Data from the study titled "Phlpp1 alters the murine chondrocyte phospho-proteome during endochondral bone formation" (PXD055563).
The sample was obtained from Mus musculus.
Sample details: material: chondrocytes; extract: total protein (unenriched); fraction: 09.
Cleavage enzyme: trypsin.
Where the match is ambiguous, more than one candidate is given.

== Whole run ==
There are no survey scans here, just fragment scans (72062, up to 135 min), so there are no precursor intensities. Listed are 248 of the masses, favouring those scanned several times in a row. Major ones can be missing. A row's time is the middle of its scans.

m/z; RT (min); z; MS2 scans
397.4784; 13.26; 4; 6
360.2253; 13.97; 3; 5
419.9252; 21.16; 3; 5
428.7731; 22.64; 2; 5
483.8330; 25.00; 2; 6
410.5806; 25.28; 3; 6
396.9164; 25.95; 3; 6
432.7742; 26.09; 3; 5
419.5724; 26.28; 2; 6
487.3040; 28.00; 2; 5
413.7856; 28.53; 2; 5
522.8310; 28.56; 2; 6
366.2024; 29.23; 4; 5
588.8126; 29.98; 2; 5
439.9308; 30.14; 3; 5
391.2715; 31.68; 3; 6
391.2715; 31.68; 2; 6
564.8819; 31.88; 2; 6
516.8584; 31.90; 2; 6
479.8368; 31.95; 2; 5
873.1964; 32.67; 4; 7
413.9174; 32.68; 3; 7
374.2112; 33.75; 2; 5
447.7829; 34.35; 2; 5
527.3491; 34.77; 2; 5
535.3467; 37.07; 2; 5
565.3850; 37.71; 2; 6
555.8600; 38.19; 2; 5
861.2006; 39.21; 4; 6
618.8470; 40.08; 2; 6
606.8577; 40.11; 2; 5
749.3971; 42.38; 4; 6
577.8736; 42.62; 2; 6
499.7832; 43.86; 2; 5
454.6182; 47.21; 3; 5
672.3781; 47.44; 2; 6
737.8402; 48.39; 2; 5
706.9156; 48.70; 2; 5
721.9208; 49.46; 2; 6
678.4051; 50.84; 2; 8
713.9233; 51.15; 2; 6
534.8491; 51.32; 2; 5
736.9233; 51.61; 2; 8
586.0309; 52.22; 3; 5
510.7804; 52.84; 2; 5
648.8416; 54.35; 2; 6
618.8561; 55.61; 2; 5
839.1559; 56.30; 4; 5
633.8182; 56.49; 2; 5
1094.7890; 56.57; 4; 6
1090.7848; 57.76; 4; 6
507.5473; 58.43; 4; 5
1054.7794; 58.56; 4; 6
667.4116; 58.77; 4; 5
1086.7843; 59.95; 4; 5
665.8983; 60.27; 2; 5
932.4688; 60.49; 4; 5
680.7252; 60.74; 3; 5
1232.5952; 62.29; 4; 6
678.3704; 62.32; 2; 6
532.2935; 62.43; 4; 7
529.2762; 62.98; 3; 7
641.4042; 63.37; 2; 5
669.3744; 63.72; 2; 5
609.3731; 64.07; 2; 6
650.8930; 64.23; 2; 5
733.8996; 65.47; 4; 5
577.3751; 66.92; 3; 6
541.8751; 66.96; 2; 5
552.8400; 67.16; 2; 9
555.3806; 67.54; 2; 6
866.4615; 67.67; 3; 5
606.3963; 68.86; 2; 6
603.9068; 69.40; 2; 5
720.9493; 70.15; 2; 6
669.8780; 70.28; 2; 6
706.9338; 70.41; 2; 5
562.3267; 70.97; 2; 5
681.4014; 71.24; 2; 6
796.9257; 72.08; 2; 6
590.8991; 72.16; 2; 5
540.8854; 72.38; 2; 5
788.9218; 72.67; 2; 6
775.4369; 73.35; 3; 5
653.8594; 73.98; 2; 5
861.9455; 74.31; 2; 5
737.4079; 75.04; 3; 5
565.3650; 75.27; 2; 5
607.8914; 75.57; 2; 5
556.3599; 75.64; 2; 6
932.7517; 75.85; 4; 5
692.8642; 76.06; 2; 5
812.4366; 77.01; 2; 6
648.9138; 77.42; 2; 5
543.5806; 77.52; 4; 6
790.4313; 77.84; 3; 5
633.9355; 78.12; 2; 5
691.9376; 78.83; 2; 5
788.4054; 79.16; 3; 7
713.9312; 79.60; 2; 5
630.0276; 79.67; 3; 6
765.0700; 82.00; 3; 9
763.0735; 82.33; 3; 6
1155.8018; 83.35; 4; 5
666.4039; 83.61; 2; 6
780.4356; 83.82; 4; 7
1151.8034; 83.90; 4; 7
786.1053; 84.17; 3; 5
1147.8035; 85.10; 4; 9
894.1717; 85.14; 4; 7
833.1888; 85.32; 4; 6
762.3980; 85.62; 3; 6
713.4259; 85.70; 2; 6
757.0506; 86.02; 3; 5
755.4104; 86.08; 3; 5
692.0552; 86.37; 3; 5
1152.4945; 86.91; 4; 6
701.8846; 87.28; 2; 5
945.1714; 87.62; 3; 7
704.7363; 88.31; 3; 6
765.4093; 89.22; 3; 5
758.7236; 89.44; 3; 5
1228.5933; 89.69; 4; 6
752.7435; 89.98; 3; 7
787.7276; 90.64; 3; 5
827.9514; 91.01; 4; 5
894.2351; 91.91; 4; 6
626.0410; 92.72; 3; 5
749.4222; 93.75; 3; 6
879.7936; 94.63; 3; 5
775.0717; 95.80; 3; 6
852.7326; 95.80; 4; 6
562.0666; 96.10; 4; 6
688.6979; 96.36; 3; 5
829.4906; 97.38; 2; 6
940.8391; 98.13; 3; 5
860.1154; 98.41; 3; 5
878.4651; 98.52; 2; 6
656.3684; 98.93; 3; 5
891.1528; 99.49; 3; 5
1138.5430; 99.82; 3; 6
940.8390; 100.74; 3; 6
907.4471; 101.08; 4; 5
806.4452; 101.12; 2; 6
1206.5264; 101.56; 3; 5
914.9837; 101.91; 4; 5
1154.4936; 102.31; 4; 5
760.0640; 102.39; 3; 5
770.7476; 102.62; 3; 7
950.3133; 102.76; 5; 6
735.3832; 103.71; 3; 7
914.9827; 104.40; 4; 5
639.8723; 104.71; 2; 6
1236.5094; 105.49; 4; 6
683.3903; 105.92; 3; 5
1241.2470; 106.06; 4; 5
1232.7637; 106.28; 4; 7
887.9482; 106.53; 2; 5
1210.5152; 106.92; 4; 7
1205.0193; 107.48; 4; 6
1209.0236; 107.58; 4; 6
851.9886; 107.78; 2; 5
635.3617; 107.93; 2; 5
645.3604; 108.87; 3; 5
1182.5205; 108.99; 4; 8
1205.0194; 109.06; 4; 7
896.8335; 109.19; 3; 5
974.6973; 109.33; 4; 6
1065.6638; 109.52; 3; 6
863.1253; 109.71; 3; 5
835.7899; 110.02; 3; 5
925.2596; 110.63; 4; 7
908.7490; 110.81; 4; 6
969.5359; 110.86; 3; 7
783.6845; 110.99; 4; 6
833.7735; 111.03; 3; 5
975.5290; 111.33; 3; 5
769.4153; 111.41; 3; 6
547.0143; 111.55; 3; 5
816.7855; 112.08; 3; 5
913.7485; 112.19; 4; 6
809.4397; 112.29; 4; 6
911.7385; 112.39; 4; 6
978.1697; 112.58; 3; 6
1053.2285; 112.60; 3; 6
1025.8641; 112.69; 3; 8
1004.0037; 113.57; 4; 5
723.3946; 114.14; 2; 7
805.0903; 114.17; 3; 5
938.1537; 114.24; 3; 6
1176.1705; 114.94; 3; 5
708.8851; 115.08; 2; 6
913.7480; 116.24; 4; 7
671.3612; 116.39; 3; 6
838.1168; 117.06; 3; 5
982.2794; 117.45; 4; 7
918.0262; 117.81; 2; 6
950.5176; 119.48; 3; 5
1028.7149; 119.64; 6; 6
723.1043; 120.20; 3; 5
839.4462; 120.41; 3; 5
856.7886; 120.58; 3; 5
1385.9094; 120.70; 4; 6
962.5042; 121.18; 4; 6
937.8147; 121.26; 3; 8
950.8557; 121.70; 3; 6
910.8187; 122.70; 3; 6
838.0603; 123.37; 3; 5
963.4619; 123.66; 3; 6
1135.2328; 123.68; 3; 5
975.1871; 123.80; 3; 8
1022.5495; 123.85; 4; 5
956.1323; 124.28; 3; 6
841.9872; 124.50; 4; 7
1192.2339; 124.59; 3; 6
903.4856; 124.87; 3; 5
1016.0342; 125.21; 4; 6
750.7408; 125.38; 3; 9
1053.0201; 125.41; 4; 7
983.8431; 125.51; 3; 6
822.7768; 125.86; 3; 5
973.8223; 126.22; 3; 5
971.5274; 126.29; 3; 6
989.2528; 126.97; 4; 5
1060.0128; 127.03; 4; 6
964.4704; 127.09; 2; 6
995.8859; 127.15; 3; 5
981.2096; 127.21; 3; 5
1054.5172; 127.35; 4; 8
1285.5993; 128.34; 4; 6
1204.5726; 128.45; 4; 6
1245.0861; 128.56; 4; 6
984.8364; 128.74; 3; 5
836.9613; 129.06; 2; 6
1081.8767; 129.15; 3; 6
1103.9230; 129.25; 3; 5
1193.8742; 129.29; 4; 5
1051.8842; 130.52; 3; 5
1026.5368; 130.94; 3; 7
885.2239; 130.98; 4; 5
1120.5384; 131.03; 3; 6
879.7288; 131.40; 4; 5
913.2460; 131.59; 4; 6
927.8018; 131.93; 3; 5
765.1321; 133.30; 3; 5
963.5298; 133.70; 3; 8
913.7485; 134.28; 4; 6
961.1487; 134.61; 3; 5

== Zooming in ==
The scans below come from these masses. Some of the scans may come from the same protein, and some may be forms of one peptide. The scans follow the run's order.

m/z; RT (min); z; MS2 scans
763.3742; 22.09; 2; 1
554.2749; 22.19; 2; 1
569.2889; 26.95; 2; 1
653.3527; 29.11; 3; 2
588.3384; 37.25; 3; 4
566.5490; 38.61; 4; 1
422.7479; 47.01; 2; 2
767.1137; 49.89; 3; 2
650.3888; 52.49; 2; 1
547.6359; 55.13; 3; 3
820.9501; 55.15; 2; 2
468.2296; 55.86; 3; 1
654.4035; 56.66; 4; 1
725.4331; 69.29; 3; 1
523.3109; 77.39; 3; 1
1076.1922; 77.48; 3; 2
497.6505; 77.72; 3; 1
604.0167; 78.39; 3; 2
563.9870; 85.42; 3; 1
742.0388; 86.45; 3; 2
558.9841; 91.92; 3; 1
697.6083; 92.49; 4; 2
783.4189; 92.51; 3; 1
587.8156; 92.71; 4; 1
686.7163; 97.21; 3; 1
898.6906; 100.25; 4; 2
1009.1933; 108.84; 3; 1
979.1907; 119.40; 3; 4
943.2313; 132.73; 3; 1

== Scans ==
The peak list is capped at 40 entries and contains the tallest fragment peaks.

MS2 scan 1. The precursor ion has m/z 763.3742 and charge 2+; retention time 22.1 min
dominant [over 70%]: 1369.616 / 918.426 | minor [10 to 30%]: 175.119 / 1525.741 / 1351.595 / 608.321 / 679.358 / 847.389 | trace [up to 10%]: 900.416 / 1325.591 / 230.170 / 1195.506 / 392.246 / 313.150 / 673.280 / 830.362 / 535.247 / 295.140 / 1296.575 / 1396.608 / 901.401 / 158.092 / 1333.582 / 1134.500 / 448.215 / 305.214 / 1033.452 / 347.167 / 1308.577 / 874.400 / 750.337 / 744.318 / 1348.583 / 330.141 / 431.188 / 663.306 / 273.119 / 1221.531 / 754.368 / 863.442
Matched peaks: 175.119 y1 +R, 347.167 y3 +GD, 448.215 y4 +T, 535.247 y5 +S, 663.306 y6 +Q, 750.337 y7 +S, 847.389 y8 +P, 918.426 y9 +A, 1033.452 y10 +D, 1134.500 y11 +T, 392.246 b1 +[+304.2071]-S, 608.321 b3 +TD, 679.358 b4 +A, 863.442 b6 +PS, 158.092 y1-NH3, 273.119 y2-NH3, 330.141 y3-NH3, 431.188 y4-NH3, 830.362 y8-NH3, 900.416 y9-H2O, 901.401 y9-NH3, 754.368 precursor-H2O^2+, 1525.741 precursor, 295.140 internal PSQ-H2O, 313.150 internal PSQ, 305.214 intact tag
Peptide: [+304.2071]-STDAPSQSTGDR [99%]
Protein: Trinucleotide repeat-containing gene 6B protein (Tnrc6b, Q8BKI2)

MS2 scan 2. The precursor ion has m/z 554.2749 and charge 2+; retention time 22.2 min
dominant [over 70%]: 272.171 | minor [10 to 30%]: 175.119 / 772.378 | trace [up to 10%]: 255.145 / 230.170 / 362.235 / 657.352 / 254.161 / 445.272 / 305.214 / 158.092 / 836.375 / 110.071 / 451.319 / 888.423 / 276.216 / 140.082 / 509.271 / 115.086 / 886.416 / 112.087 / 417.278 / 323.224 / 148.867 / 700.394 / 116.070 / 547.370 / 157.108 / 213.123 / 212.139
Matched peaks: 175.119 y1 +R, 272.171 y2 +P, 362.235 b1 +[+304.2071]-G, 509.271 b2 +M[+15.9949], 836.375 b5 +PDD, 157.108 y1-H2O, 158.092 y1-NH3, 254.161 y2-H2O, 255.145 y2-NH3, 445.272 b2-CH4SO, 657.352 b4-CH4SO, 772.378 b5-CH4SO, 112.087 imm(R-NH3), 305.214 intact tag
Peptide: [+304.2071]-GM[+15.9949]PDDPR [98%]
Protein: SWI/SNF-related matrix-associated actin-dependent regulator of chromatin subfamily A member 4 (Smarca4, Q3TKT4)

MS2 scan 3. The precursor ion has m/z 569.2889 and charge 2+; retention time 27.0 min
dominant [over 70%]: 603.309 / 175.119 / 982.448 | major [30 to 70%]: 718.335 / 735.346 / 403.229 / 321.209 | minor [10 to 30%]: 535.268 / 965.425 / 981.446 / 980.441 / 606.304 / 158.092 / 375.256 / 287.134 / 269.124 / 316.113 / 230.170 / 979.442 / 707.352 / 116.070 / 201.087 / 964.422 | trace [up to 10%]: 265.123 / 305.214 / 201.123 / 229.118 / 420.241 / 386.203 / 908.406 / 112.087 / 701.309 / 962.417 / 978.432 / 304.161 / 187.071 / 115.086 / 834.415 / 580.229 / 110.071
Matched peaks: 175.119 y1 +R, 304.161 y2 +E, 403.229 y3 +V, 603.309 y5 +AE, 718.335 y6 +D, 420.241 b1 +[+304.2071]-D, 535.268 b2 +D, 606.304 b3 +A, 735.346 b4 +E, 834.415 b5 +V, 158.092 y1-NH3, 287.134 y2-NH3, 386.203 y3-NH3, 701.309 y6-NH3, 707.352 a4, 187.071 internal DA, 201.087 internal AE, 201.123 internal EV-CO, 229.118 internal EV, 316.113 internal DAE, 112.087 imm(R-NH3), 305.214 intact tag
Peptide: [+304.2071]-DDAEVER [99%]
Protein: SWI/SNF-related matrix-associated actin-dependent regulator of chromatin subfamily A member 4 (Smarca4, Q3TKT4) (or a close relative)

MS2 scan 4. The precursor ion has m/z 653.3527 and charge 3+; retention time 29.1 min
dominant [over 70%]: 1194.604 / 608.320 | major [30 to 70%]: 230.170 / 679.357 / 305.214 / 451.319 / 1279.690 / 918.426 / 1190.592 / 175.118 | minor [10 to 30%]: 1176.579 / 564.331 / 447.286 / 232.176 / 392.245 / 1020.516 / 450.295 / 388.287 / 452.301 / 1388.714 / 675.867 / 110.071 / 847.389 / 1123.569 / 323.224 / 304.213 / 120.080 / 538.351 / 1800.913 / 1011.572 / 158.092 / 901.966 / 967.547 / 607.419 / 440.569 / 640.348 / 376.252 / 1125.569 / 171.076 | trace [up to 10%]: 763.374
Against scan 1, this peptide measures about 432.30 Da heavier. Recurring here: that scan's b1, b3 and b4. Moved by the same mass: that scan's y1 to 607.419 (y2 here), y5 to 967.547 (y6 here), y8 to 1279.690 (y9 here).
Matched peaks: 451.319 y1 +K[+304.2071], 607.419 y2 +R, 304.213 y2^2+, 967.547 y6, 1279.690 y9 +PSQ, 640.348 y9^2+, 675.867 y10^2+ +A, 392.245 b1 +[+304.2071]-S, 608.320 b3 +TD, 679.357 b4 +A, 305.214 intact tag
Peptide: [+304.2071]-STDAPSQSTGDRK[+304.2071] [99%]
Protein: Trinucleotide repeat-containing gene 6B protein (Tnrc6b, Q8BKI2)

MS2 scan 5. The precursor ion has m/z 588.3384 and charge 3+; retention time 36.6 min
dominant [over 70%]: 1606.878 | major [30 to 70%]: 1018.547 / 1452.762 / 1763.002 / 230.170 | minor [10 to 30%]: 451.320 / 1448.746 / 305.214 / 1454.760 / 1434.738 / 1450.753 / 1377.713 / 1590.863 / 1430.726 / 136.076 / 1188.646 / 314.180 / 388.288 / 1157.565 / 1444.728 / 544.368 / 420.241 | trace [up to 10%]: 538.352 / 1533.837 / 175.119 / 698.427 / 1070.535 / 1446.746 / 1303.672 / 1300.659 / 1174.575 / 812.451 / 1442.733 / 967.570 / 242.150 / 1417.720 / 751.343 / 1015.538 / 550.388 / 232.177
Matched peaks: 451.320 y1 +K[+304.2071], 538.352 y2 +S, 420.241 b1 +[+304.2071]-D, 967.570 b3 +K[+304.2071]D, 1763.002 precursor, 305.214 intact tag
Peptide: [+304.2071]-DK[+304.2071]DEESK[+304.2071] [90%]
Protein: SWI/SNF-related matrix-associated actin-dependent regulator of chromatin subfamily A member 4 (Smarca4, Q3TKT4)

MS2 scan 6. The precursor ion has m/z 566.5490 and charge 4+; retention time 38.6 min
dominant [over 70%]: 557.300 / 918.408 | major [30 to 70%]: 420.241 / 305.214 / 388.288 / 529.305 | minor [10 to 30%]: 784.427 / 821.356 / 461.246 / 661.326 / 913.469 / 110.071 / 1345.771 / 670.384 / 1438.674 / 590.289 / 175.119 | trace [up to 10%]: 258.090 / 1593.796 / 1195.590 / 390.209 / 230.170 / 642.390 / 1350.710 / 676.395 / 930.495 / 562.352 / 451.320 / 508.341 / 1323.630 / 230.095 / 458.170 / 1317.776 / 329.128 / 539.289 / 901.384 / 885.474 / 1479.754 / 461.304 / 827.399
Matched peaks: 175.119 y1 +R, 390.209 y4 +GSA, 461.246 y5 +A, 590.289 y6 +E, 661.326 y7 +A, 821.356 y8 +C[+57.0215], 918.408 y9 +P, 1350.710 y10 +K[+304.2071], 1479.754 y11 +E, 1593.796 y12 +N, 420.241 b1 +[+304.2071]-D, 557.300 b2 +H, 670.384 b3 +L, 784.427 b4 +N, 913.469 b5 +E, 1345.771 b6 +K[+304.2071], 901.384 y9-NH3, 539.289 b2-H2O, 529.305 a2, 642.390 a3, 885.474 a5, 1317.776 a6, 230.095 internal PC[+57.0215]-CO, 258.090 internal PC[+57.0215], 329.128 internal PC[+57.0215]A, 458.170 internal PC[+57.0215]AE, 562.352 internal EK[+304.2071], 676.395 internal NEK[+304.2071], 110.071 imm(H), 305.214 intact tag
Peptide: [+304.2071]-DHLNEK[+304.2071]PC[+57.0215]AEAGSAR [99%]
Protein: Transmembrane protein 41B (Tmem41b, Q8K1A5)

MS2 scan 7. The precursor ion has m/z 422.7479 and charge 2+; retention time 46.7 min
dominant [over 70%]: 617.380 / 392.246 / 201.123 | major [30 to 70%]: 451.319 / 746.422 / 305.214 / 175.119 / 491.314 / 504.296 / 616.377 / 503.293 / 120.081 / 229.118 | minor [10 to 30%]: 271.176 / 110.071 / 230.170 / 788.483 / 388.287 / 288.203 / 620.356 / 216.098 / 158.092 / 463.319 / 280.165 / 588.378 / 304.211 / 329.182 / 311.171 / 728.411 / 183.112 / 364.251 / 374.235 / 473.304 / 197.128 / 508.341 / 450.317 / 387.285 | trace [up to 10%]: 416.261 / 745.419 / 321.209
Matched peaks: 175.119 y1 +R, 288.203 y2 +L, 616.377 y6, 229.118 b2 +[+42.0106]-SV, 158.092 y1-NH3, 271.176 y2-NH3, 201.123 a2, 329.182 internal VASA
Peptide: [+42.0106]-SVASAVLR [45%]
Protein: RecQ-mediated genome instability protein 1 (Rmi1, Q9D4G9), if the peptide is right

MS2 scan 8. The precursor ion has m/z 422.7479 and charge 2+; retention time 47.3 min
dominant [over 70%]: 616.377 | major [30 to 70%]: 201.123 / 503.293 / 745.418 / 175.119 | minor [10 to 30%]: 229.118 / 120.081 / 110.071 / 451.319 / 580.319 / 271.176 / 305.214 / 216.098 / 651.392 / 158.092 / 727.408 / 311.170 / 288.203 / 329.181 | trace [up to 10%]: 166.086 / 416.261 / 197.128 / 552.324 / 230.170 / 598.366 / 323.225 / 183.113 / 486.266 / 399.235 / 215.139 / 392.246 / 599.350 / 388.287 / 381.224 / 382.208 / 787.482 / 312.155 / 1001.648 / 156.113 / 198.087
Matched peaks: 175.119 y1 +R, 288.203 y2 +L, 616.377 y6, 229.118 b2 +[+42.0106]-SV, 158.092 y1-NH3, 271.176 y2-NH3, 598.366 y6-H2O, 599.350 y6-NH3, 201.123 a2, 329.181 internal VASA
Peptide: [+42.0106]-SVASAVLR [40%]
Protein: RecQ-mediated genome instability protein 1 (Rmi1, Q9D4G9), if the peptide is right

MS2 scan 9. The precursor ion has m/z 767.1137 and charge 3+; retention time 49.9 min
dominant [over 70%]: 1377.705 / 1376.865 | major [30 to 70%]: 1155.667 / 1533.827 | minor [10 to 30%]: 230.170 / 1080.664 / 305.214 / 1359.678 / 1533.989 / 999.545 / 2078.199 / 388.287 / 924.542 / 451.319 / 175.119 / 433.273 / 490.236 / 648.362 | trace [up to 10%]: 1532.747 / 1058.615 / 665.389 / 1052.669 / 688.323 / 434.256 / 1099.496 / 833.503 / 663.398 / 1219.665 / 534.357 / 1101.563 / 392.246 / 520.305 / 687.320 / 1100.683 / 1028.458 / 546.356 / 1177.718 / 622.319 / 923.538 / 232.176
Matched peaks: 451.319 y1 +K[+304.2071], 1219.665 y8, 392.246 b1 +[+304.2071]-S, 520.305 b2 +Q, 648.362 b3 +Q, 1080.664 b4 +K[+304.2071], 1177.718 b5 +P, 534.357 y2-CH4SO, 663.398 y3-CH4SO, 833.503 y5-CH4SO, 1058.615 y7-CH4SO, 1155.667 y8-CH4SO, 1052.669 a4, 305.214 intact tag
Peptide: [+304.2071]-SQQK[+304.2071]PPQGIEM[+15.9949]K[+304.2071] [90%]
Protein: Phosphoacetylglucosamine mutase (Pgm3, Q9CYR6)

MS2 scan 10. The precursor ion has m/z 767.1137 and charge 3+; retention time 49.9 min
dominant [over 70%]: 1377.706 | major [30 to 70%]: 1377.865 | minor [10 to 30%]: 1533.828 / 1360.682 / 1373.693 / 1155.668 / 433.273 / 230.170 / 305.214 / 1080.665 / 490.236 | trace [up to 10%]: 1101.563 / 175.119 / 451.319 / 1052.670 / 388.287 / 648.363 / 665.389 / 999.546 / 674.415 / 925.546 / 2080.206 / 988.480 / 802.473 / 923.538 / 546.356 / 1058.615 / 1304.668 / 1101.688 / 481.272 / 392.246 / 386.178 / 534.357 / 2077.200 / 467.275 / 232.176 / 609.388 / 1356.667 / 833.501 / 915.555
Same precursor as scan 9 and at about the same time. Shared peaks include scan 9's b1, b3, b4 and y1.
Matched peaks: 451.319 y1 +K[+304.2071], 392.246 b1 +[+304.2071]-S, 648.363 b3 +QQ, 1080.665 b4 +K[+304.2071], 534.357 y2-CH4SO, 833.501 y5-CH4SO, 1058.615 y7-CH4SO, 1155.668 y8-CH4SO, 1052.670 a4, 305.214 intact tag
Peptide: [+304.2071]-SQQK[+304.2071]PPQGIEM[+15.9949]K[+304.2071] [90%]
Protein: Phosphoacetylglucosamine mutase (Pgm3, Q9CYR6)
Likely interfering peptide: [+304.2071]-QIQQLESNNR (2+), giving 175.119 y1, 490.236 y4, 546.356 b2, 674.415 b3, 802.473 b4, 915.555 b5, 988.480 y8, 1101.563 y9

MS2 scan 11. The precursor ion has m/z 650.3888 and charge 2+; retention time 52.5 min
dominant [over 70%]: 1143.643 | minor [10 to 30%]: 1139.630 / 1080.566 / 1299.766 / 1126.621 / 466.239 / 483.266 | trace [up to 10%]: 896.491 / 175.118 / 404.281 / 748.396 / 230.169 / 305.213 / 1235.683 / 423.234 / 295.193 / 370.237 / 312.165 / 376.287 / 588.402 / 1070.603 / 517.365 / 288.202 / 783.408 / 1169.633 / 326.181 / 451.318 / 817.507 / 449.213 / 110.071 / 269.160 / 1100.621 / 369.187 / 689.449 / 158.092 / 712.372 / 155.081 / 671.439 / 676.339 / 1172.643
Matched peaks: 175.118 y1 +R, 483.266 y5, 712.372 y7 +TQ, 783.408 y8 +A, 896.491 y9 +L, 404.281 b1 +[+304.2071]-V, 517.365 b2 +L, 588.402 b3 +A, 689.449 b4 +T, 817.507 b5 +Q, 158.092 y1-NH3, 312.165 y3-NH3, 369.187 y4-NH3, 466.239 y5-NH3, 671.439 b4-H2O, 376.287 a1, 1299.766 precursor, 305.213 intact tag
Peptide: [+304.2071]-VLATQPGPGR [99%]
Protein: RRP12-like protein (Rrp12, Q6P5B0)

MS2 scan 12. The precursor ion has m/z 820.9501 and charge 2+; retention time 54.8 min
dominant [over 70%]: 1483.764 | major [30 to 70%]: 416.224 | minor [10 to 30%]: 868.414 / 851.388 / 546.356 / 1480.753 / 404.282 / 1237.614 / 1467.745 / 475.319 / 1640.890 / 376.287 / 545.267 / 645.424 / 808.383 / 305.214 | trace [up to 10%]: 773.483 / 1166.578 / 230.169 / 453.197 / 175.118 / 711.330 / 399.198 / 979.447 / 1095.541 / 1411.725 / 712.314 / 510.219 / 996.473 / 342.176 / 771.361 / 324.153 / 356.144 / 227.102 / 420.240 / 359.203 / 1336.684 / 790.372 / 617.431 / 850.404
Matched peaks: 175.118 y1 +R, 359.203 y3 +PS, 416.224 y4 +G, 545.267 y5 +E, 771.361 y7 +PE, 868.414 y8 +P, 996.473 y9 +Q, 1095.541 y10 +V, 1166.578 y11 +A, 1237.614 y12 +A, 404.282 b1 +[+304.2071]-V, 475.319 b2 +A, 546.356 b3 +A, 645.424 b4 +V, 773.483 b5 +Q, 342.176 y3-NH3, 399.198 y4-NH3, 850.404 y8-H2O, 851.388 y8-NH3, 979.447 y9-NH3, 376.287 a1, 617.431 a4, 1640.890 precursor, 227.102 internal PE, 324.153 internal PPE, 356.144 internal PEE, 453.197 internal PPEE, 510.219 internal PPEEG, 305.214 intact tag
Peptide: [+304.2071]-VAAVQPPEEGPSR [99%]
Protein: Eukaryotic translation initiation factor 4B (Eif4b, Q8BGD9)

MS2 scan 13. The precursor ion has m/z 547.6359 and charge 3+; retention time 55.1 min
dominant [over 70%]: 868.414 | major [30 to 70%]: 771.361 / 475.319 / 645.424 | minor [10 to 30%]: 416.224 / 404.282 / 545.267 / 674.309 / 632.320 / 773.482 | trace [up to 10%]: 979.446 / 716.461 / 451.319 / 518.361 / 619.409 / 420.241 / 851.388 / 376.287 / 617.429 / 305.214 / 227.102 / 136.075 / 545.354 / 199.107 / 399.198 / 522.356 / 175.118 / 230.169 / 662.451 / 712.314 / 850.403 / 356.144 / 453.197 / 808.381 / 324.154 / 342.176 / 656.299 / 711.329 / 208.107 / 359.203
Same neutral mass as scan 12, in a different charge state and at about the same time. The peaks in common include scan 12's b4, b5, y1, y3, y4, y5, y7 and y8.
Matched peaks: 175.118 y1 +R, 359.203 y3 +PS, 416.224 y4 +G, 545.267 y5 +E, 674.309 y6 +E, 771.361 y7 +P, 868.414 y8 +P, 404.282 b1 +[+304.2071]-V, 475.319 b2 +A, 645.424 b4 +AV, 773.482 b5 +Q, 342.176 y3-NH3, 399.198 y4-NH3, 656.299 y6-H2O, 850.403 y8-H2O, 851.388 y8-NH3, 979.446 y9-NH3, 376.287 a1, 518.361 a3, 617.429 a4, 199.107 internal PE-CO, 227.102 internal PE, 324.154 internal PPE, 356.144 internal PEE, 453.197 internal PPEE, 305.214 intact tag
Peptide: [+304.2071]-VAAVQPPEEGPSR [99%]
Protein: Eukaryotic translation initiation factor 4B (Eif4b, Q8BGD9)

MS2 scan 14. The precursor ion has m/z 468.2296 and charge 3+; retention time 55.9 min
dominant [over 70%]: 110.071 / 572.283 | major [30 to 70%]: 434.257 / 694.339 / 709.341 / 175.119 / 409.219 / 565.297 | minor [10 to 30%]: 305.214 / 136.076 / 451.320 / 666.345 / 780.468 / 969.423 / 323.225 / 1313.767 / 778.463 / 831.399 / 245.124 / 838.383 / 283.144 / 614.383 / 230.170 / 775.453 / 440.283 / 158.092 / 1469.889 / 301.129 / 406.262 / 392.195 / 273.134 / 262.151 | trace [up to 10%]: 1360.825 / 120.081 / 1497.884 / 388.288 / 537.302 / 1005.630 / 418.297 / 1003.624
Matched peaks: 175.119 y1 +R, 262.151 y2 +S, 409.219 y3 +F, 572.283 y4 +Y, 709.341 y5 +H, 838.383 y6 +E, 969.423 y7 +M, 434.257 b1 +[+304.2071]-E, 565.297 b2 +M, 694.339 b3 +E, 831.399 b4 +H, 158.092 y1-NH3, 245.124 y2-NH3, 392.195 y3-NH3, 406.262 a1, 537.302 a2, 666.345 a3, 273.134 internal HY-CO, 301.129 internal HY, 110.071 imm(H), 120.081 imm(F), 136.076 imm(Y), 305.214 intact tag
Peptide: [+304.2071]-EMEHYFSR [99%]
Protein: Phosphoacetylglucosamine mutase (Pgm3, Q9CYR6)

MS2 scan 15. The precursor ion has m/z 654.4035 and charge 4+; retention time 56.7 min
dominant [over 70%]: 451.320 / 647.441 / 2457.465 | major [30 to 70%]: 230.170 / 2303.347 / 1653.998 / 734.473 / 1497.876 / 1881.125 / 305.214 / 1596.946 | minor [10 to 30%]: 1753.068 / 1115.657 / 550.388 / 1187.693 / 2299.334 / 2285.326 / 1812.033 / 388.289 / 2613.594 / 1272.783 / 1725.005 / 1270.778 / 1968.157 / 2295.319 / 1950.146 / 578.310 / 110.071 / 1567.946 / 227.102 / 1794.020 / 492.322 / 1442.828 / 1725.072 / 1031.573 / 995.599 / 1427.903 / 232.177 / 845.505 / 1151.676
Matched peaks: 451.320 y1 +K[+304.2071], 550.388 y2 +V, 647.441 y3 +P, 734.473 y4 +S, 1187.693 y8, 995.599 b3 +[+304.2071]-K[+304.2071]EE, 1427.903 b4 +K[+304.2071], 1653.998 b6 +PE, 1753.068 b7 +V, 1881.125 b8 +Q, 1968.157 b9 +S, 845.505 y5-NH3, 1950.146 b9-H2O, 1725.072 a7, 227.102 internal PE, 305.214 intact tag
Peptide: [+304.2071]-K[+304.2071]EEK[+304.2071]PEVQSPVK[+304.2071] [99%]
Protein: (E3-independent) E2 ubiquitin-conjugating enzyme UBE2O (Ube2o, Q6ZPJ3)

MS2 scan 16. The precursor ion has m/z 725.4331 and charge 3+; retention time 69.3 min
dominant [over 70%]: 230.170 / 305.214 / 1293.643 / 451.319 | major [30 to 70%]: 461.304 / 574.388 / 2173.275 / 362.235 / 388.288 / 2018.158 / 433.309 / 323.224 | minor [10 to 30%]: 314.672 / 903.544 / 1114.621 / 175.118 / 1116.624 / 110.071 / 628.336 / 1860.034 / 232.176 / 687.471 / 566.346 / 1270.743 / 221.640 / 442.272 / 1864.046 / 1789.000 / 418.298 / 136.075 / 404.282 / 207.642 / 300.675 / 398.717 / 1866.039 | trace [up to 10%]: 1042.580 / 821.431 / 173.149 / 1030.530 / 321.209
Matched peaks: 451.319 y1 +K[+304.2071], 566.346 y2 +D, 362.235 b1 +[+304.2071]-G, 461.304 b2 +V, 574.388 b3 +L, 687.471 b4 +L, 903.544 b6 +TD, 433.309 a2, 305.214 intact tag
Peptide: [+304.2071]-GVLLTDGSEK[+304.2071]DK[+304.2071] [99%]
Protein: SWI/SNF-related matrix-associated actin-dependent regulator of chromatin subfamily A member 4 (Smarca4, Q3TKT4)

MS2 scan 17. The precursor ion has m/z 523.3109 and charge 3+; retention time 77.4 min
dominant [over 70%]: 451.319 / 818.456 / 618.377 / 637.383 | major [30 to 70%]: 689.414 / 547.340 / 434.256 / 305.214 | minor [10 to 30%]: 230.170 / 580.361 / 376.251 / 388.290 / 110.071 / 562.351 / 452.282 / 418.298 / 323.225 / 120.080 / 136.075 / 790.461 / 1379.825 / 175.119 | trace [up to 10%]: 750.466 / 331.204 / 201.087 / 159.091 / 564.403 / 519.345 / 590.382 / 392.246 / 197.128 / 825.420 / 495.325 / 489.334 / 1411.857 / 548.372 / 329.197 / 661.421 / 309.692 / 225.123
Matched peaks: 451.319 y1 +K[+304.2071], 580.361 y2 +E, 637.383 y3 +G, 750.466 y4 +L, 434.256 b1 +[+304.2071]-E, 547.340 b2 +I, 618.377 b3 +A, 689.414 b4 +A, 818.456 b5 +E, 562.351 y2-H2O, 519.345 a2, 590.382 a3, 661.421 a4, 790.461 a5, 201.087 internal AE, 305.214 intact tag
Peptide: [+304.2071]-EIAAELGEK[+304.2071] [99%]
Protein: Nucleolar protein 9 (Nop9, Q8BMC4)

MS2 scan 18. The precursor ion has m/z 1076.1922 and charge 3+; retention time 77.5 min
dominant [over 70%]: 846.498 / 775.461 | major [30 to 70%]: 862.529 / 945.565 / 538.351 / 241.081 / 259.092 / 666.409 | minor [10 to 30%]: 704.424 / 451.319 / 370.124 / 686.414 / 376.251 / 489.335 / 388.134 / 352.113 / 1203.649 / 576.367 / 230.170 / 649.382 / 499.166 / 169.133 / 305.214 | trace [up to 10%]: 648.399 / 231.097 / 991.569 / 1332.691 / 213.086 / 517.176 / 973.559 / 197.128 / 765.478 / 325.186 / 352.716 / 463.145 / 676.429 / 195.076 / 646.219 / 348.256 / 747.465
Matched peaks: 451.319 y1 +K[+304.2071], 538.351 y2 +S, 666.409 y3 +Q, 765.478 y4 +V, 862.529 y5 +P, 991.569 y6 +E, 376.251 b1 +[+304.2071]-A, 489.335 b2 +L, 576.367 b3 +S, 704.424 b4 +Q, 775.461 b5 +A, 846.498 b6 +A, 945.565 b7 +V, 1203.649 b9 +EE, 1332.691 b10 +E, 648.399 y3-H2O, 649.382 y3-NH3, 747.465 y4-H2O, 973.559 y6-H2O, 686.414 b4-H2O, 348.256 a1, 676.429 a4, 169.133 internal PV-CO, 197.128 internal PV, 231.097 internal EE-CO, 241.081 internal EE-H2O, 259.092 internal EE, 325.186 internal PVQ, 370.124 internal EEE-H2O, 388.134 internal EEE, 517.176 internal EEEE, 305.214 intact tag
Peptide: [+304.2071]-ALSQAAVEEEEEEEEEEEPVQSK[+304.2071] [99%]
Protein: RRP12-like protein (Rrp12, Q6P5B0)

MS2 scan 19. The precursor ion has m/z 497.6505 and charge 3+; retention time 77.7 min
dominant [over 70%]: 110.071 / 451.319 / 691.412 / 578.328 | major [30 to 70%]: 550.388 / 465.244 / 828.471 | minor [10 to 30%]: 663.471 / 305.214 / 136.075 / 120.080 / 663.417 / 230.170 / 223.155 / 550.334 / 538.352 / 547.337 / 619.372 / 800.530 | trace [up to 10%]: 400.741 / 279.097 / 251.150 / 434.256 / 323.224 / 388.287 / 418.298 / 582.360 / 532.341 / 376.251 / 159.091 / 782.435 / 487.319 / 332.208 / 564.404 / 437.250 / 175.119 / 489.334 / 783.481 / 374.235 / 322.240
Matched peaks: 451.319 y1 +K[+304.2071], 550.388 y2 +V, 663.471 y3 +I, 800.530 y4 +H, 465.244 b1 +[+304.2071]-C[+57.0215], 578.328 b2 +L, 691.412 b3 +I, 828.471 b4 +H, 437.250 a1, 550.334 a2, 663.417 a3, 223.155 internal IH-CO, 251.150 internal IH, 110.071 imm(H), 305.214 intact tag
Peptide: [+304.2071]-C[+57.0215]LIHIVK[+304.2071] [99%]
Protein: RRP12-like protein (Rrp12, Q6P5B0)

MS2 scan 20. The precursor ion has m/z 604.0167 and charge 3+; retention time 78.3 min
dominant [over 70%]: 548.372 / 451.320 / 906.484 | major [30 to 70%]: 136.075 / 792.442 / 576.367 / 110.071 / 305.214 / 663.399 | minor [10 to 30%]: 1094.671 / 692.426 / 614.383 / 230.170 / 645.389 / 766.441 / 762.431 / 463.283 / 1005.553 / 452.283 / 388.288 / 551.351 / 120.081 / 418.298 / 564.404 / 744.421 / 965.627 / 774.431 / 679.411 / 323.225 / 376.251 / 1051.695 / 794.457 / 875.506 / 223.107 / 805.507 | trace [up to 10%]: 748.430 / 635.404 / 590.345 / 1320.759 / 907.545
Matched peaks: 451.320 y1 +K[+304.2071], 564.404 y2 +L, 794.457 y4 +DD, 907.545 y5 +L, 452.283 b1 +[+304.2071]-F, 551.351 b2 +V, 679.411 b3 +Q, 766.441 b4 +S, 748.430 b4-H2O, 110.071 imm(H), 120.081 imm(F), 305.214 intact tag
Peptide: [+304.2071]-FVQSHLDDLK[+304.2071] [99%]
Protein: RRP12-like protein (Rrp12, Q6P5B0)

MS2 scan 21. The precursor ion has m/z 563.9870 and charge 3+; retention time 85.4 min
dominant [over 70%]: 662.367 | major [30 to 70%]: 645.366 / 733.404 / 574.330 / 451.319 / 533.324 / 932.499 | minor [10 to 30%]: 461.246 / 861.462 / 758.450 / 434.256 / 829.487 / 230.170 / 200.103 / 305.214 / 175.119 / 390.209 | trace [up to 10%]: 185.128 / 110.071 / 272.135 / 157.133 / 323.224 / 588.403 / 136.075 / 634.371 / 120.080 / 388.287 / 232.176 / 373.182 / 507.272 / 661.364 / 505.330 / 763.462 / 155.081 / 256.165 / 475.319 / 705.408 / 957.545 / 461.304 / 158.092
Matched peaks: 175.119 y1 +R, 390.209 y3 +TN, 461.246 y4 +A, 574.330 y5 +L, 645.366 y6 +A, 758.450 y7 +L, 829.487 y8 +A, 957.545 y9 +Q, 434.256 b1 +[+304.2071]-E, 533.324 b2 +V, 662.367 b3 +E, 733.404 b4 +A, 861.462 b5 +Q, 932.499 b6 +A, 158.092 y1-NH3, 272.135 y2-NH3, 373.182 y3-NH3, 505.330 a2, 634.371 a3, 705.408 a4, 157.133 internal AL-CO, 185.128 internal AL, 200.103 internal AQ, 256.165 internal ALA, 305.214 intact tag
Peptide: [+304.2071]-EVEAQALALATNR [99%]
Protein: Nucleolar protein 9 (Nop9, Q8BMC4)

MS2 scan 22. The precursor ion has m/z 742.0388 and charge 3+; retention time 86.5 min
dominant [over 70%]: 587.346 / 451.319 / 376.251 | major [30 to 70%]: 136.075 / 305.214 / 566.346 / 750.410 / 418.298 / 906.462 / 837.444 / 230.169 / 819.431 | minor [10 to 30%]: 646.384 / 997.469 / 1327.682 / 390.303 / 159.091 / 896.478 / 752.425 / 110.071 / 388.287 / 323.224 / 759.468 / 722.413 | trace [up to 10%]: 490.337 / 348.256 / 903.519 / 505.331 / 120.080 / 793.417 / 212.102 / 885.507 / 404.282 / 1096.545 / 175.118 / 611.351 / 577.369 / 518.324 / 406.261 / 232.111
Matched peaks: 451.319 y1 +K[+304.2071], 566.346 y2 +D, 752.425 y3 +W, 896.478 y5 +GS, 376.251 b1 +[+304.2071]-A, 587.346 b3 +PN, 750.410 b4 +Y, 837.444 b5 +S, 997.469 b6 +C[+57.0215], 1096.545 b7 +V, 819.431 b5-H2O, 348.256 a1, 722.413 a4, 212.102 internal PN, 136.075 imm(Y), 159.091 imm(W), 305.214 intact tag
Peptide: [+304.2071]-APNYSC[+57.0215]VMTGSWDK[+304.2071] [99%]
Protein: mRNA export factor (Rae1, Q8C570)

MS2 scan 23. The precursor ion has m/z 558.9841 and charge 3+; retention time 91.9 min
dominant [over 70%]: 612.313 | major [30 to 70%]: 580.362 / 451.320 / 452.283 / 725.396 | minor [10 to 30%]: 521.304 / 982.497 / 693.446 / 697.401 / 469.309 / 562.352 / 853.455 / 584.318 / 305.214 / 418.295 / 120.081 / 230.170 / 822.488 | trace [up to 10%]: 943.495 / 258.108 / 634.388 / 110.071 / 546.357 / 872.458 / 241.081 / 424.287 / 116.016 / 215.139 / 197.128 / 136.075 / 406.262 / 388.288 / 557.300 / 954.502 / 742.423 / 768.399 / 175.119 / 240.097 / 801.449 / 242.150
Matched peaks: 451.320 y1 +K[+304.2071], 580.362 y2 +E, 693.446 y3 +I, 822.488 y4 +E, 452.283 b1 +[+304.2071]-F, 612.313 b2 +C[+57.0215], 725.396 b3 +I, 853.455 b4 +Q, 982.497 b5 +E, 562.352 y2-H2O, 424.287 a1, 584.318 a2, 697.401 a3, 954.502 a5, 240.097 internal QE-H2O, 242.150 internal IQ, 258.108 internal QE, 120.081 imm(F), 305.214 intact tag
Peptide: [+304.2071]-FC[+57.0215]IQEIEK[+304.2071] [99%]
Protein: RRP12-like protein (Rrp12, Q6P5B0)

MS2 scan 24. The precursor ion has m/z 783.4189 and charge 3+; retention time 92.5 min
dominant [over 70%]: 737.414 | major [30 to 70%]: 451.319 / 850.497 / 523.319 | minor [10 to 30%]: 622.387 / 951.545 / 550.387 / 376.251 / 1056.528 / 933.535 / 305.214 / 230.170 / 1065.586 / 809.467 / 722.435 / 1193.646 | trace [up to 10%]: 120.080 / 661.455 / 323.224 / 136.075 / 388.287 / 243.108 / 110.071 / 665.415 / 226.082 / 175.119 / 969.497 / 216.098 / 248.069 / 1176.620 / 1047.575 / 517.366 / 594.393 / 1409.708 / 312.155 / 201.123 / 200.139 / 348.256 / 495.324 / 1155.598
Matched peaks: 451.319 y1 +K[+304.2071], 550.387 y2 +V, 665.415 y3 +D, 722.435 y4 +G, 809.467 y5 +S, 969.497 y6 +C[+57.0215], 1056.528 y7 +S, 1155.598 y8 +V, 376.251 b1 +[+304.2071]-A, 523.319 b2 +F, 622.387 b3 +V, 737.414 b4 +D, 850.497 b5 +L, 951.545 b6 +T, 1065.586 b7 +N, 1193.646 b8 +Q, 933.535 b6-H2O, 1047.575 b7-H2O, 1176.620 b8-NH3, 348.256 a1, 495.324 a2, 594.393 a3, 216.098 internal TN, 243.108 internal NQ, 248.069 internal SC[+57.0215], 120.080 imm(F), 305.214 intact tag
Peptide: [+304.2071]-AFVDLTNQVSC[+57.0215]SGDVK[+304.2071] [99%]
Protein: Phosphoacetylglucosamine mutase (Pgm3, Q9CYR6)

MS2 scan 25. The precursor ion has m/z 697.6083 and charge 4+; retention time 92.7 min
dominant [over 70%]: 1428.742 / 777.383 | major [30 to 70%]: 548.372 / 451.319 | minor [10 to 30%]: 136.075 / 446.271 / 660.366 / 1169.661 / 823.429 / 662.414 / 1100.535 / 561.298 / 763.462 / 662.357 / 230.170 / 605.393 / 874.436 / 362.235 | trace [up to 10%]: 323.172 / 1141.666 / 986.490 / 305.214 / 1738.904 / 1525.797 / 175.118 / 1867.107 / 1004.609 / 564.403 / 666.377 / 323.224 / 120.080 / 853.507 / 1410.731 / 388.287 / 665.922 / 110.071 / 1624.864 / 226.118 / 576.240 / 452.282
Matched peaks: 451.319 y1 +K[+304.2071], 548.372 y2 +P, 605.393 y3 +G, 662.414 y4 +G, 763.462 y5 +T, 362.235 b1 +[+304.2071]-G, 662.357 b3 +WN, 777.383 b4 +D, 874.436 b5 +P, 1100.535 b7 +PQ[+0.9840], 120.080 imm(F), 136.075 imm(Y), 305.214 intact tag
Peptide: [+304.2071]-GWNDPPQ[+0.9840]FSYGLQTQTGGPK[+304.2071] [80%]
Protein: Steroid receptor RNA activator 1 (Sra1, Q80VJ2), if the peptide is right

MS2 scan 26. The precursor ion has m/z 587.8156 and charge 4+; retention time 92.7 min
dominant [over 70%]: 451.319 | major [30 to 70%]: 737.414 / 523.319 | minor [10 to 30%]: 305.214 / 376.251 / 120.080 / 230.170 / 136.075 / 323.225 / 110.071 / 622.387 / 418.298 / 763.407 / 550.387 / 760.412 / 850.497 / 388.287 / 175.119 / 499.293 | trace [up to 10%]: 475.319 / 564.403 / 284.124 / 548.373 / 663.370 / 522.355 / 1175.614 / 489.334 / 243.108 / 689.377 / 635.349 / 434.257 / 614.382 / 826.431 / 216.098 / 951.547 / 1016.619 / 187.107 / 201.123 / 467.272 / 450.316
The same neutral mass as scan 24, at another charge and at about the same time. Shared peaks include that scan's b1, b2, b3, b4, b5, b6, y1 and y2.
Matched peaks: 451.319 y1 +K[+304.2071], 550.387 y2 +V, 376.251 b1 +[+304.2071]-A, 523.319 b2 +F, 622.387 b3 +V, 737.414 b4 +D, 850.497 b5 +L, 951.547 b6 +T, 187.107 internal VS, 216.098 internal TN, 243.108 internal NQ, 120.080 imm(F), 305.214 intact tag
Peptide: [+304.2071]-AFVDLTNQVSC[+57.0215]SGDVK[+304.2071] [99%]
Protein: Phosphoacetylglucosamine mutase (Pgm3, Q9CYR6)

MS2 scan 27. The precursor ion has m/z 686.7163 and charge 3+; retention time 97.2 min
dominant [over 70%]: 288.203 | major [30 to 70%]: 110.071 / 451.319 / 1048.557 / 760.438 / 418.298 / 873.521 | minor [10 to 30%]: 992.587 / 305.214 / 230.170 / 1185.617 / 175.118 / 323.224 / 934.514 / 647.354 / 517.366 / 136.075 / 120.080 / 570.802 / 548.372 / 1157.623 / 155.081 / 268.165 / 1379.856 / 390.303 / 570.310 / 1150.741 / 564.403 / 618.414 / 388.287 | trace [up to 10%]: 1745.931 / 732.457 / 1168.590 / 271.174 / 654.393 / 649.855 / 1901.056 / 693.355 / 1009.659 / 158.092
Matched peaks: 175.118 y1 +R, 288.203 y2 +L, 647.354 y5 +LMD, 760.438 y6 +I, 873.521 y7 +L, 418.298 b1 +[+304.2071]-I, 517.366 b2 +V, 618.414 b3 +T, 732.457 b5 +GG, 934.514 b7 +SD, 1048.557 b8 +N, 1185.617 b9 +H, 649.855 b10^2+ +L, 158.092 y1-NH3, 271.174 y2-NH3, 1168.590 b9-NH3, 390.303 a1, 1157.623 a9, 110.071 imm(H), 305.214 intact tag
Peptide: [+304.2071]-IVTGGSDNHLILMDLR [99%]
Protein: Serine hydroxymethyltransferase, cytosolic (Shmt1, P50431)

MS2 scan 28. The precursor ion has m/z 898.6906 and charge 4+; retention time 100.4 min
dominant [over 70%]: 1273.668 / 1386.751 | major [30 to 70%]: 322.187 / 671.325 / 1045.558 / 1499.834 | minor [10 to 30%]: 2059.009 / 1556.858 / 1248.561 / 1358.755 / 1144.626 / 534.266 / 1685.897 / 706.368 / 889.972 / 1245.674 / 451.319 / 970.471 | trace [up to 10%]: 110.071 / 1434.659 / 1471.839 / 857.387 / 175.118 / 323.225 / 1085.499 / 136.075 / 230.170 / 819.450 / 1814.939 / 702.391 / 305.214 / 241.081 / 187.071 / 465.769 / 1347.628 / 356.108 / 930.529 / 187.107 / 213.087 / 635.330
Matched peaks: 175.118 y1 +R, 322.187 y2 +F, 534.266 y4 +PD, 671.325 y5 +H, 857.387 y7 +AD, 970.471 y8 +I, 1085.499 y9 +D, 1248.561 y10 +Y, 1347.628 y11 +V, 1434.659 y12 +S, 930.529 b6, 465.769 b6^2+, 1045.558 b7 +D, 1144.626 b8 +V, 1273.668 b9 +E, 1386.751 b10 +L, 1499.834 b11 +I, 1556.858 b12 +G, 1685.897 b13 +E, 1814.939 b14 +E, 2059.009 b16 +ED, 1245.674 a9, 1358.755 a10, 1471.839 a11, 187.071 internal GE, 187.107 internal VS, 213.087 internal PD, 110.071 imm(H), 136.075 imm(Y), 305.214 intact tag
Peptide: [+304.2071]-LRPSGDDVELIGEEEDVSVYDIADHPDFR [99%]
Protein: (E3-independent) E2 ubiquitin-conjugating enzyme UBE2O (Ube2o, Q6ZPJ3)

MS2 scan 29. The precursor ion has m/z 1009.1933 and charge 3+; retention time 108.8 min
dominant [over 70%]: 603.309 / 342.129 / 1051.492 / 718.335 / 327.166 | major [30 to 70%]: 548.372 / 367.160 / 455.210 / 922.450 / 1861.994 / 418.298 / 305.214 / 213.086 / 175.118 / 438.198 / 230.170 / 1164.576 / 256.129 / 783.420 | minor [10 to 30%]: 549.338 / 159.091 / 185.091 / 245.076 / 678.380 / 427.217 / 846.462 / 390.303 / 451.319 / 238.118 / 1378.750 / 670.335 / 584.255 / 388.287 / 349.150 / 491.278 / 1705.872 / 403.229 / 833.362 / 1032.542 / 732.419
Compared with scan 3, this peptide measures about 1887.99 Da heavier. Recurring here: scan 3's y1, y3, y5 and y6.
Matched peaks: 175.118 y1 +R, 403.229 y3 +VE, 603.309 y5 +AE, 718.335 y6 +D, 833.362 y7 +D, 1378.750 y9 +IK[+304.2071], 1861.994 y13, 418.298 b1 +[+304.2071]-L, 549.338 b2 +M, 678.380 b3 +E, 922.450 b5 +ED, 1051.492 b6 +E, 1164.576 b7 +L, 390.303 a1, 185.091 internal PS, 245.076 internal ED, 427.217 internal ELPS, 455.210 internal DELP, 159.091 imm(W), 305.214 intact tag
Peptide: [+304.2071]-LMEEDELPSWIIK[+304.2071]DDAEVER [99%]
Protein: SWI/SNF-related matrix-associated actin-dependent regulator of chromatin subfamily A member 4 (Smarca4, Q3TKT4) (or a close relative)

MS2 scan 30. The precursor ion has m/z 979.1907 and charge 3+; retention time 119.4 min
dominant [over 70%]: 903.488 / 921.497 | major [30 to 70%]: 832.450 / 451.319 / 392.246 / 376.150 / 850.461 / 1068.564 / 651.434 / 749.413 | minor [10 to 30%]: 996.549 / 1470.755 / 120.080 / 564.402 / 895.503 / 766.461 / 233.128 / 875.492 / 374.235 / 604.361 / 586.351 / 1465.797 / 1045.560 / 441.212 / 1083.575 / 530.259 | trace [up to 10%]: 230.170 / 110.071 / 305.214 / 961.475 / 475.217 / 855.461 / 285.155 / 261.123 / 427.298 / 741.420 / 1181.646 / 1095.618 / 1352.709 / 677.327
Matched peaks: 451.319 y1 +K[+304.2071], 564.402 y2 +I, 651.434 y3 +S, 766.461 y4 +D, 895.503 y5 +E, 996.549 y6 +T, 1095.618 y7 +V, 1470.755 y10 +PYD, 392.246 b1 +[+304.2071]-S, 586.351 b3 +PP, 749.413 b4 +Y, 850.461 b5 +T, 921.497 b6 +A, 1068.564 b7 +F, 1181.646 b8 +L, 1352.709 b10 +GN, 1465.797 b11 +L, 832.450 b5-H2O, 903.488 b6-H2O, 233.128 internal PY-CO, 261.123 internal PY, 285.155 internal LGN, 376.150 internal PYD, 475.217 internal PYDV, 530.259 internal PPYTA, 677.327 internal PPYTAF, 120.080 imm(F), 305.214 intact tag
Peptide: [+304.2071]-SPPYTAFLGNLPYDVTEDSIK[+304.2071] [99%]
Protein: Eukaryotic translation initiation factor 4B (Eif4b, Q8BGD9)

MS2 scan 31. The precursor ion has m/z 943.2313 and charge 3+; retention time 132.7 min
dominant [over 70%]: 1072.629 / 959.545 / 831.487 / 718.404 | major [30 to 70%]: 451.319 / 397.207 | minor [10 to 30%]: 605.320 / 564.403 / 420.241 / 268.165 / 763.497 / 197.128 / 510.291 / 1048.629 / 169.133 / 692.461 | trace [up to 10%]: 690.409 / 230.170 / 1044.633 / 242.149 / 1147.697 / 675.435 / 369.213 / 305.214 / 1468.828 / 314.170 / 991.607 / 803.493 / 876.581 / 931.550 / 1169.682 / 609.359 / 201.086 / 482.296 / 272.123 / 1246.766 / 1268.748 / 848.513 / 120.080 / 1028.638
Matched peaks: 451.319 y1 +K[+304.2071], 564.403 y2 +I, 692.461 y3 +Q, 763.497 y4 +A, 876.581 y5 +I, 991.607 y6 +D, 1048.629 y7 +G, 1147.697 y8 +V, 1246.766 y9 +V, 420.241 b1 +[+304.2071]-N[+0.9840], 605.320 b3 +GQ, 718.404 b4 +L, 831.487 b5 +I, 959.545 b6 +Q, 1072.629 b7 +L, 1169.682 b8 +P, 1268.748 b9 +V, 1468.828 b11 +AE, 675.435 y3-NH3, 690.409 a4, 803.493 a5, 931.550 a6, 1044.633 a7, 169.133 internal PV-CO, 197.128 internal PV, 201.086 internal AE, 242.149 internal QL, 268.165 internal PVA, 272.123 internal VGD, 314.170 internal AEI, 397.207 internal PVAE, 510.291 internal PVAEI, 609.359 internal PVAEIV, 305.214 intact tag
Peptide: [+304.2071]-N[+0.9840]GQLIQLPVAEIVVGDIAQIK[+304.2071] [99%]
Protein: Plasma membrane calcium-transporting ATPase 4 (Atp2b4, Q6Q477)

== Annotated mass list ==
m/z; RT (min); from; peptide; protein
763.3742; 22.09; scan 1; [+304.2071]-STDAPSQSTGDR; Tnrc6b
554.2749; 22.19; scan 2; [+304.2071]-GM[+15.9949]PDDPR; Smarca4
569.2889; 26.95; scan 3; [+304.2071]-DDAEVER; Smarca4 (or a close relative)
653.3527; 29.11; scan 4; [+304.2071]-STDAPSQSTGDRK[+304.2071]; Tnrc6b
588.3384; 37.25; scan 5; [+304.2071]-DK[+304.2071]DEESK[+304.2071]; Smarca4
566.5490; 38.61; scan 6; [+304.2071]-DHLNEK[+304.2071]PC[+57.0215]AEAGSAR; Tmem41b
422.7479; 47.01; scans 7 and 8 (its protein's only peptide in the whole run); [+42.0106]-SVASAVLR (only a guess); Rmi1, if the peptide is right (rests on one peptide)
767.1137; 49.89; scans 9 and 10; [+304.2071]-SQQK[+304.2071]PPQGIEM[+15.9949]K[+304.2071]; Pgm3
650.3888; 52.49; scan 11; [+304.2071]-VLATQPGPGR; Rrp12
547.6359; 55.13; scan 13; [+304.2071]-VAAVQPPEEGPSR; Eif4b
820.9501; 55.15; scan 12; [+304.2071]-VAAVQPPEEGPSR; Eif4b
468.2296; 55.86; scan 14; [+304.2071]-EMEHYFSR; Pgm3
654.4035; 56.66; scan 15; [+304.2071]-K[+304.2071]EEK[+304.2071]PEVQSPVK[+304.2071]; Ube2o
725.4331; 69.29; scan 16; [+304.2071]-GVLLTDGSEK[+304.2071]DK[+304.2071]; Smarca4
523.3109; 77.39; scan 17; [+304.2071]-EIAAELGEK[+304.2071]; Nop9
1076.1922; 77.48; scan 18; [+304.2071]-ALSQAAVEEEEEEEEEEEPVQSK[+304.2071]; Rrp12
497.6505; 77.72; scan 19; [+304.2071]-C[+57.0215]LIHIVK[+304.2071]; Rrp12
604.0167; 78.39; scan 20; [+304.2071]-FVQSHLDDLK[+304.2071]; Rrp12
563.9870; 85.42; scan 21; [+304.2071]-EVEAQALALATNR; Nop9
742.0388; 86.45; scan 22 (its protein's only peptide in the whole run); [+304.2071]-APNYSC[+57.0215]VMTGSWDK[+304.2071]; Rae1 (rests on one peptide)
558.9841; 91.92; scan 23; [+304.2071]-FC[+57.0215]IQEIEK[+304.2071]; Rrp12
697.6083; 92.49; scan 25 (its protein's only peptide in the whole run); [+304.2071]-GWNDPPQ[+0.9840]FSYGLQTQTGGPK[+304.2071] (uncertain); Sra1, if the peptide is right (rests on one peptide)
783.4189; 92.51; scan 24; [+304.2071]-AFVDLTNQVSC[+57.0215]SGDVK[+304.2071]; Pgm3
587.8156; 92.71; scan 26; [+304.2071]-AFVDLTNQVSC[+57.0215]SGDVK[+304.2071]; Pgm3
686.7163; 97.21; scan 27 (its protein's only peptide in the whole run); [+304.2071]-IVTGGSDNHLILMDLR; Shmt1 (rests on one peptide)
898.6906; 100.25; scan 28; [+304.2071]-LRPSGDDVELIGEEEDVSVYDIADHPDFR; Ube2o
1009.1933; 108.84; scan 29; [+304.2071]-LMEEDELPSWIIK[+304.2071]DDAEVER; Smarca4 (or a close relative)
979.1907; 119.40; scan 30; [+304.2071]-SPPYTAFLGNLPYDVTEDSIK[+304.2071]; Eif4b
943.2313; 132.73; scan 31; [+304.2071]-N[+0.9840]GQLIQLPVAEIVVGDIAQIK[+304.2071]; Atp2b4

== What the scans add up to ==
- Scans 1 and 4: 2 peptides of Trinucleotide repeat-containing gene 6B protein (Tnrc6b, Q8BKI2). These scans cover residues 443-455 of its 1810 residues.
- Scans 2, 3, 5, 16 and 29: 5 peptides of SWI/SNF-related matrix-associated actin-dependent regulator of chromatin subfamily A member 4 (Smarca4, Q3TKT4). These scans cover residues 83-89, 1015-1026, 1304-1323 and 1399-1405 of its 1613 residues. 2 of the peptides could also come from a close relative.
- Scans 9, 10, 14, 24 and 26: 3 peptides of Phosphoacetylglucosamine mutase (Pgm3, Q9CYR6). These scans cover residues 190-205, 223-230 and 256-267 of its 542 residues.
- Scans 11, 18, 19, 20 and 23: 5 peptides of RRP12-like protein (Rrp12, Q6P5B0). These scans cover residues 288-295, 810-819, 840-846, 1048-1070 and 1128-1137 of its 1295 residues.
- Scans 12, 13 and 30: 2 peptides of Eukaryotic translation initiation factor 4B (Eif4b, Q8BGD9). These scans cover residues 93-113 and 512-524 of its 611 residues.
- Scans 15 and 28: 2 peptides of (E3-independent) E2 ubiquitin-conjugating enzyme UBE2O (Ube2o, Q6ZPJ3). These scans cover residues 619-647 and 885-896 of its 1288 residues.
- Scans 17 and 21: 2 peptides of Nucleolar protein 9 (Nop9, Q8BMC4). These scans cover residues 92-104 and 579-587 of its 636 residues.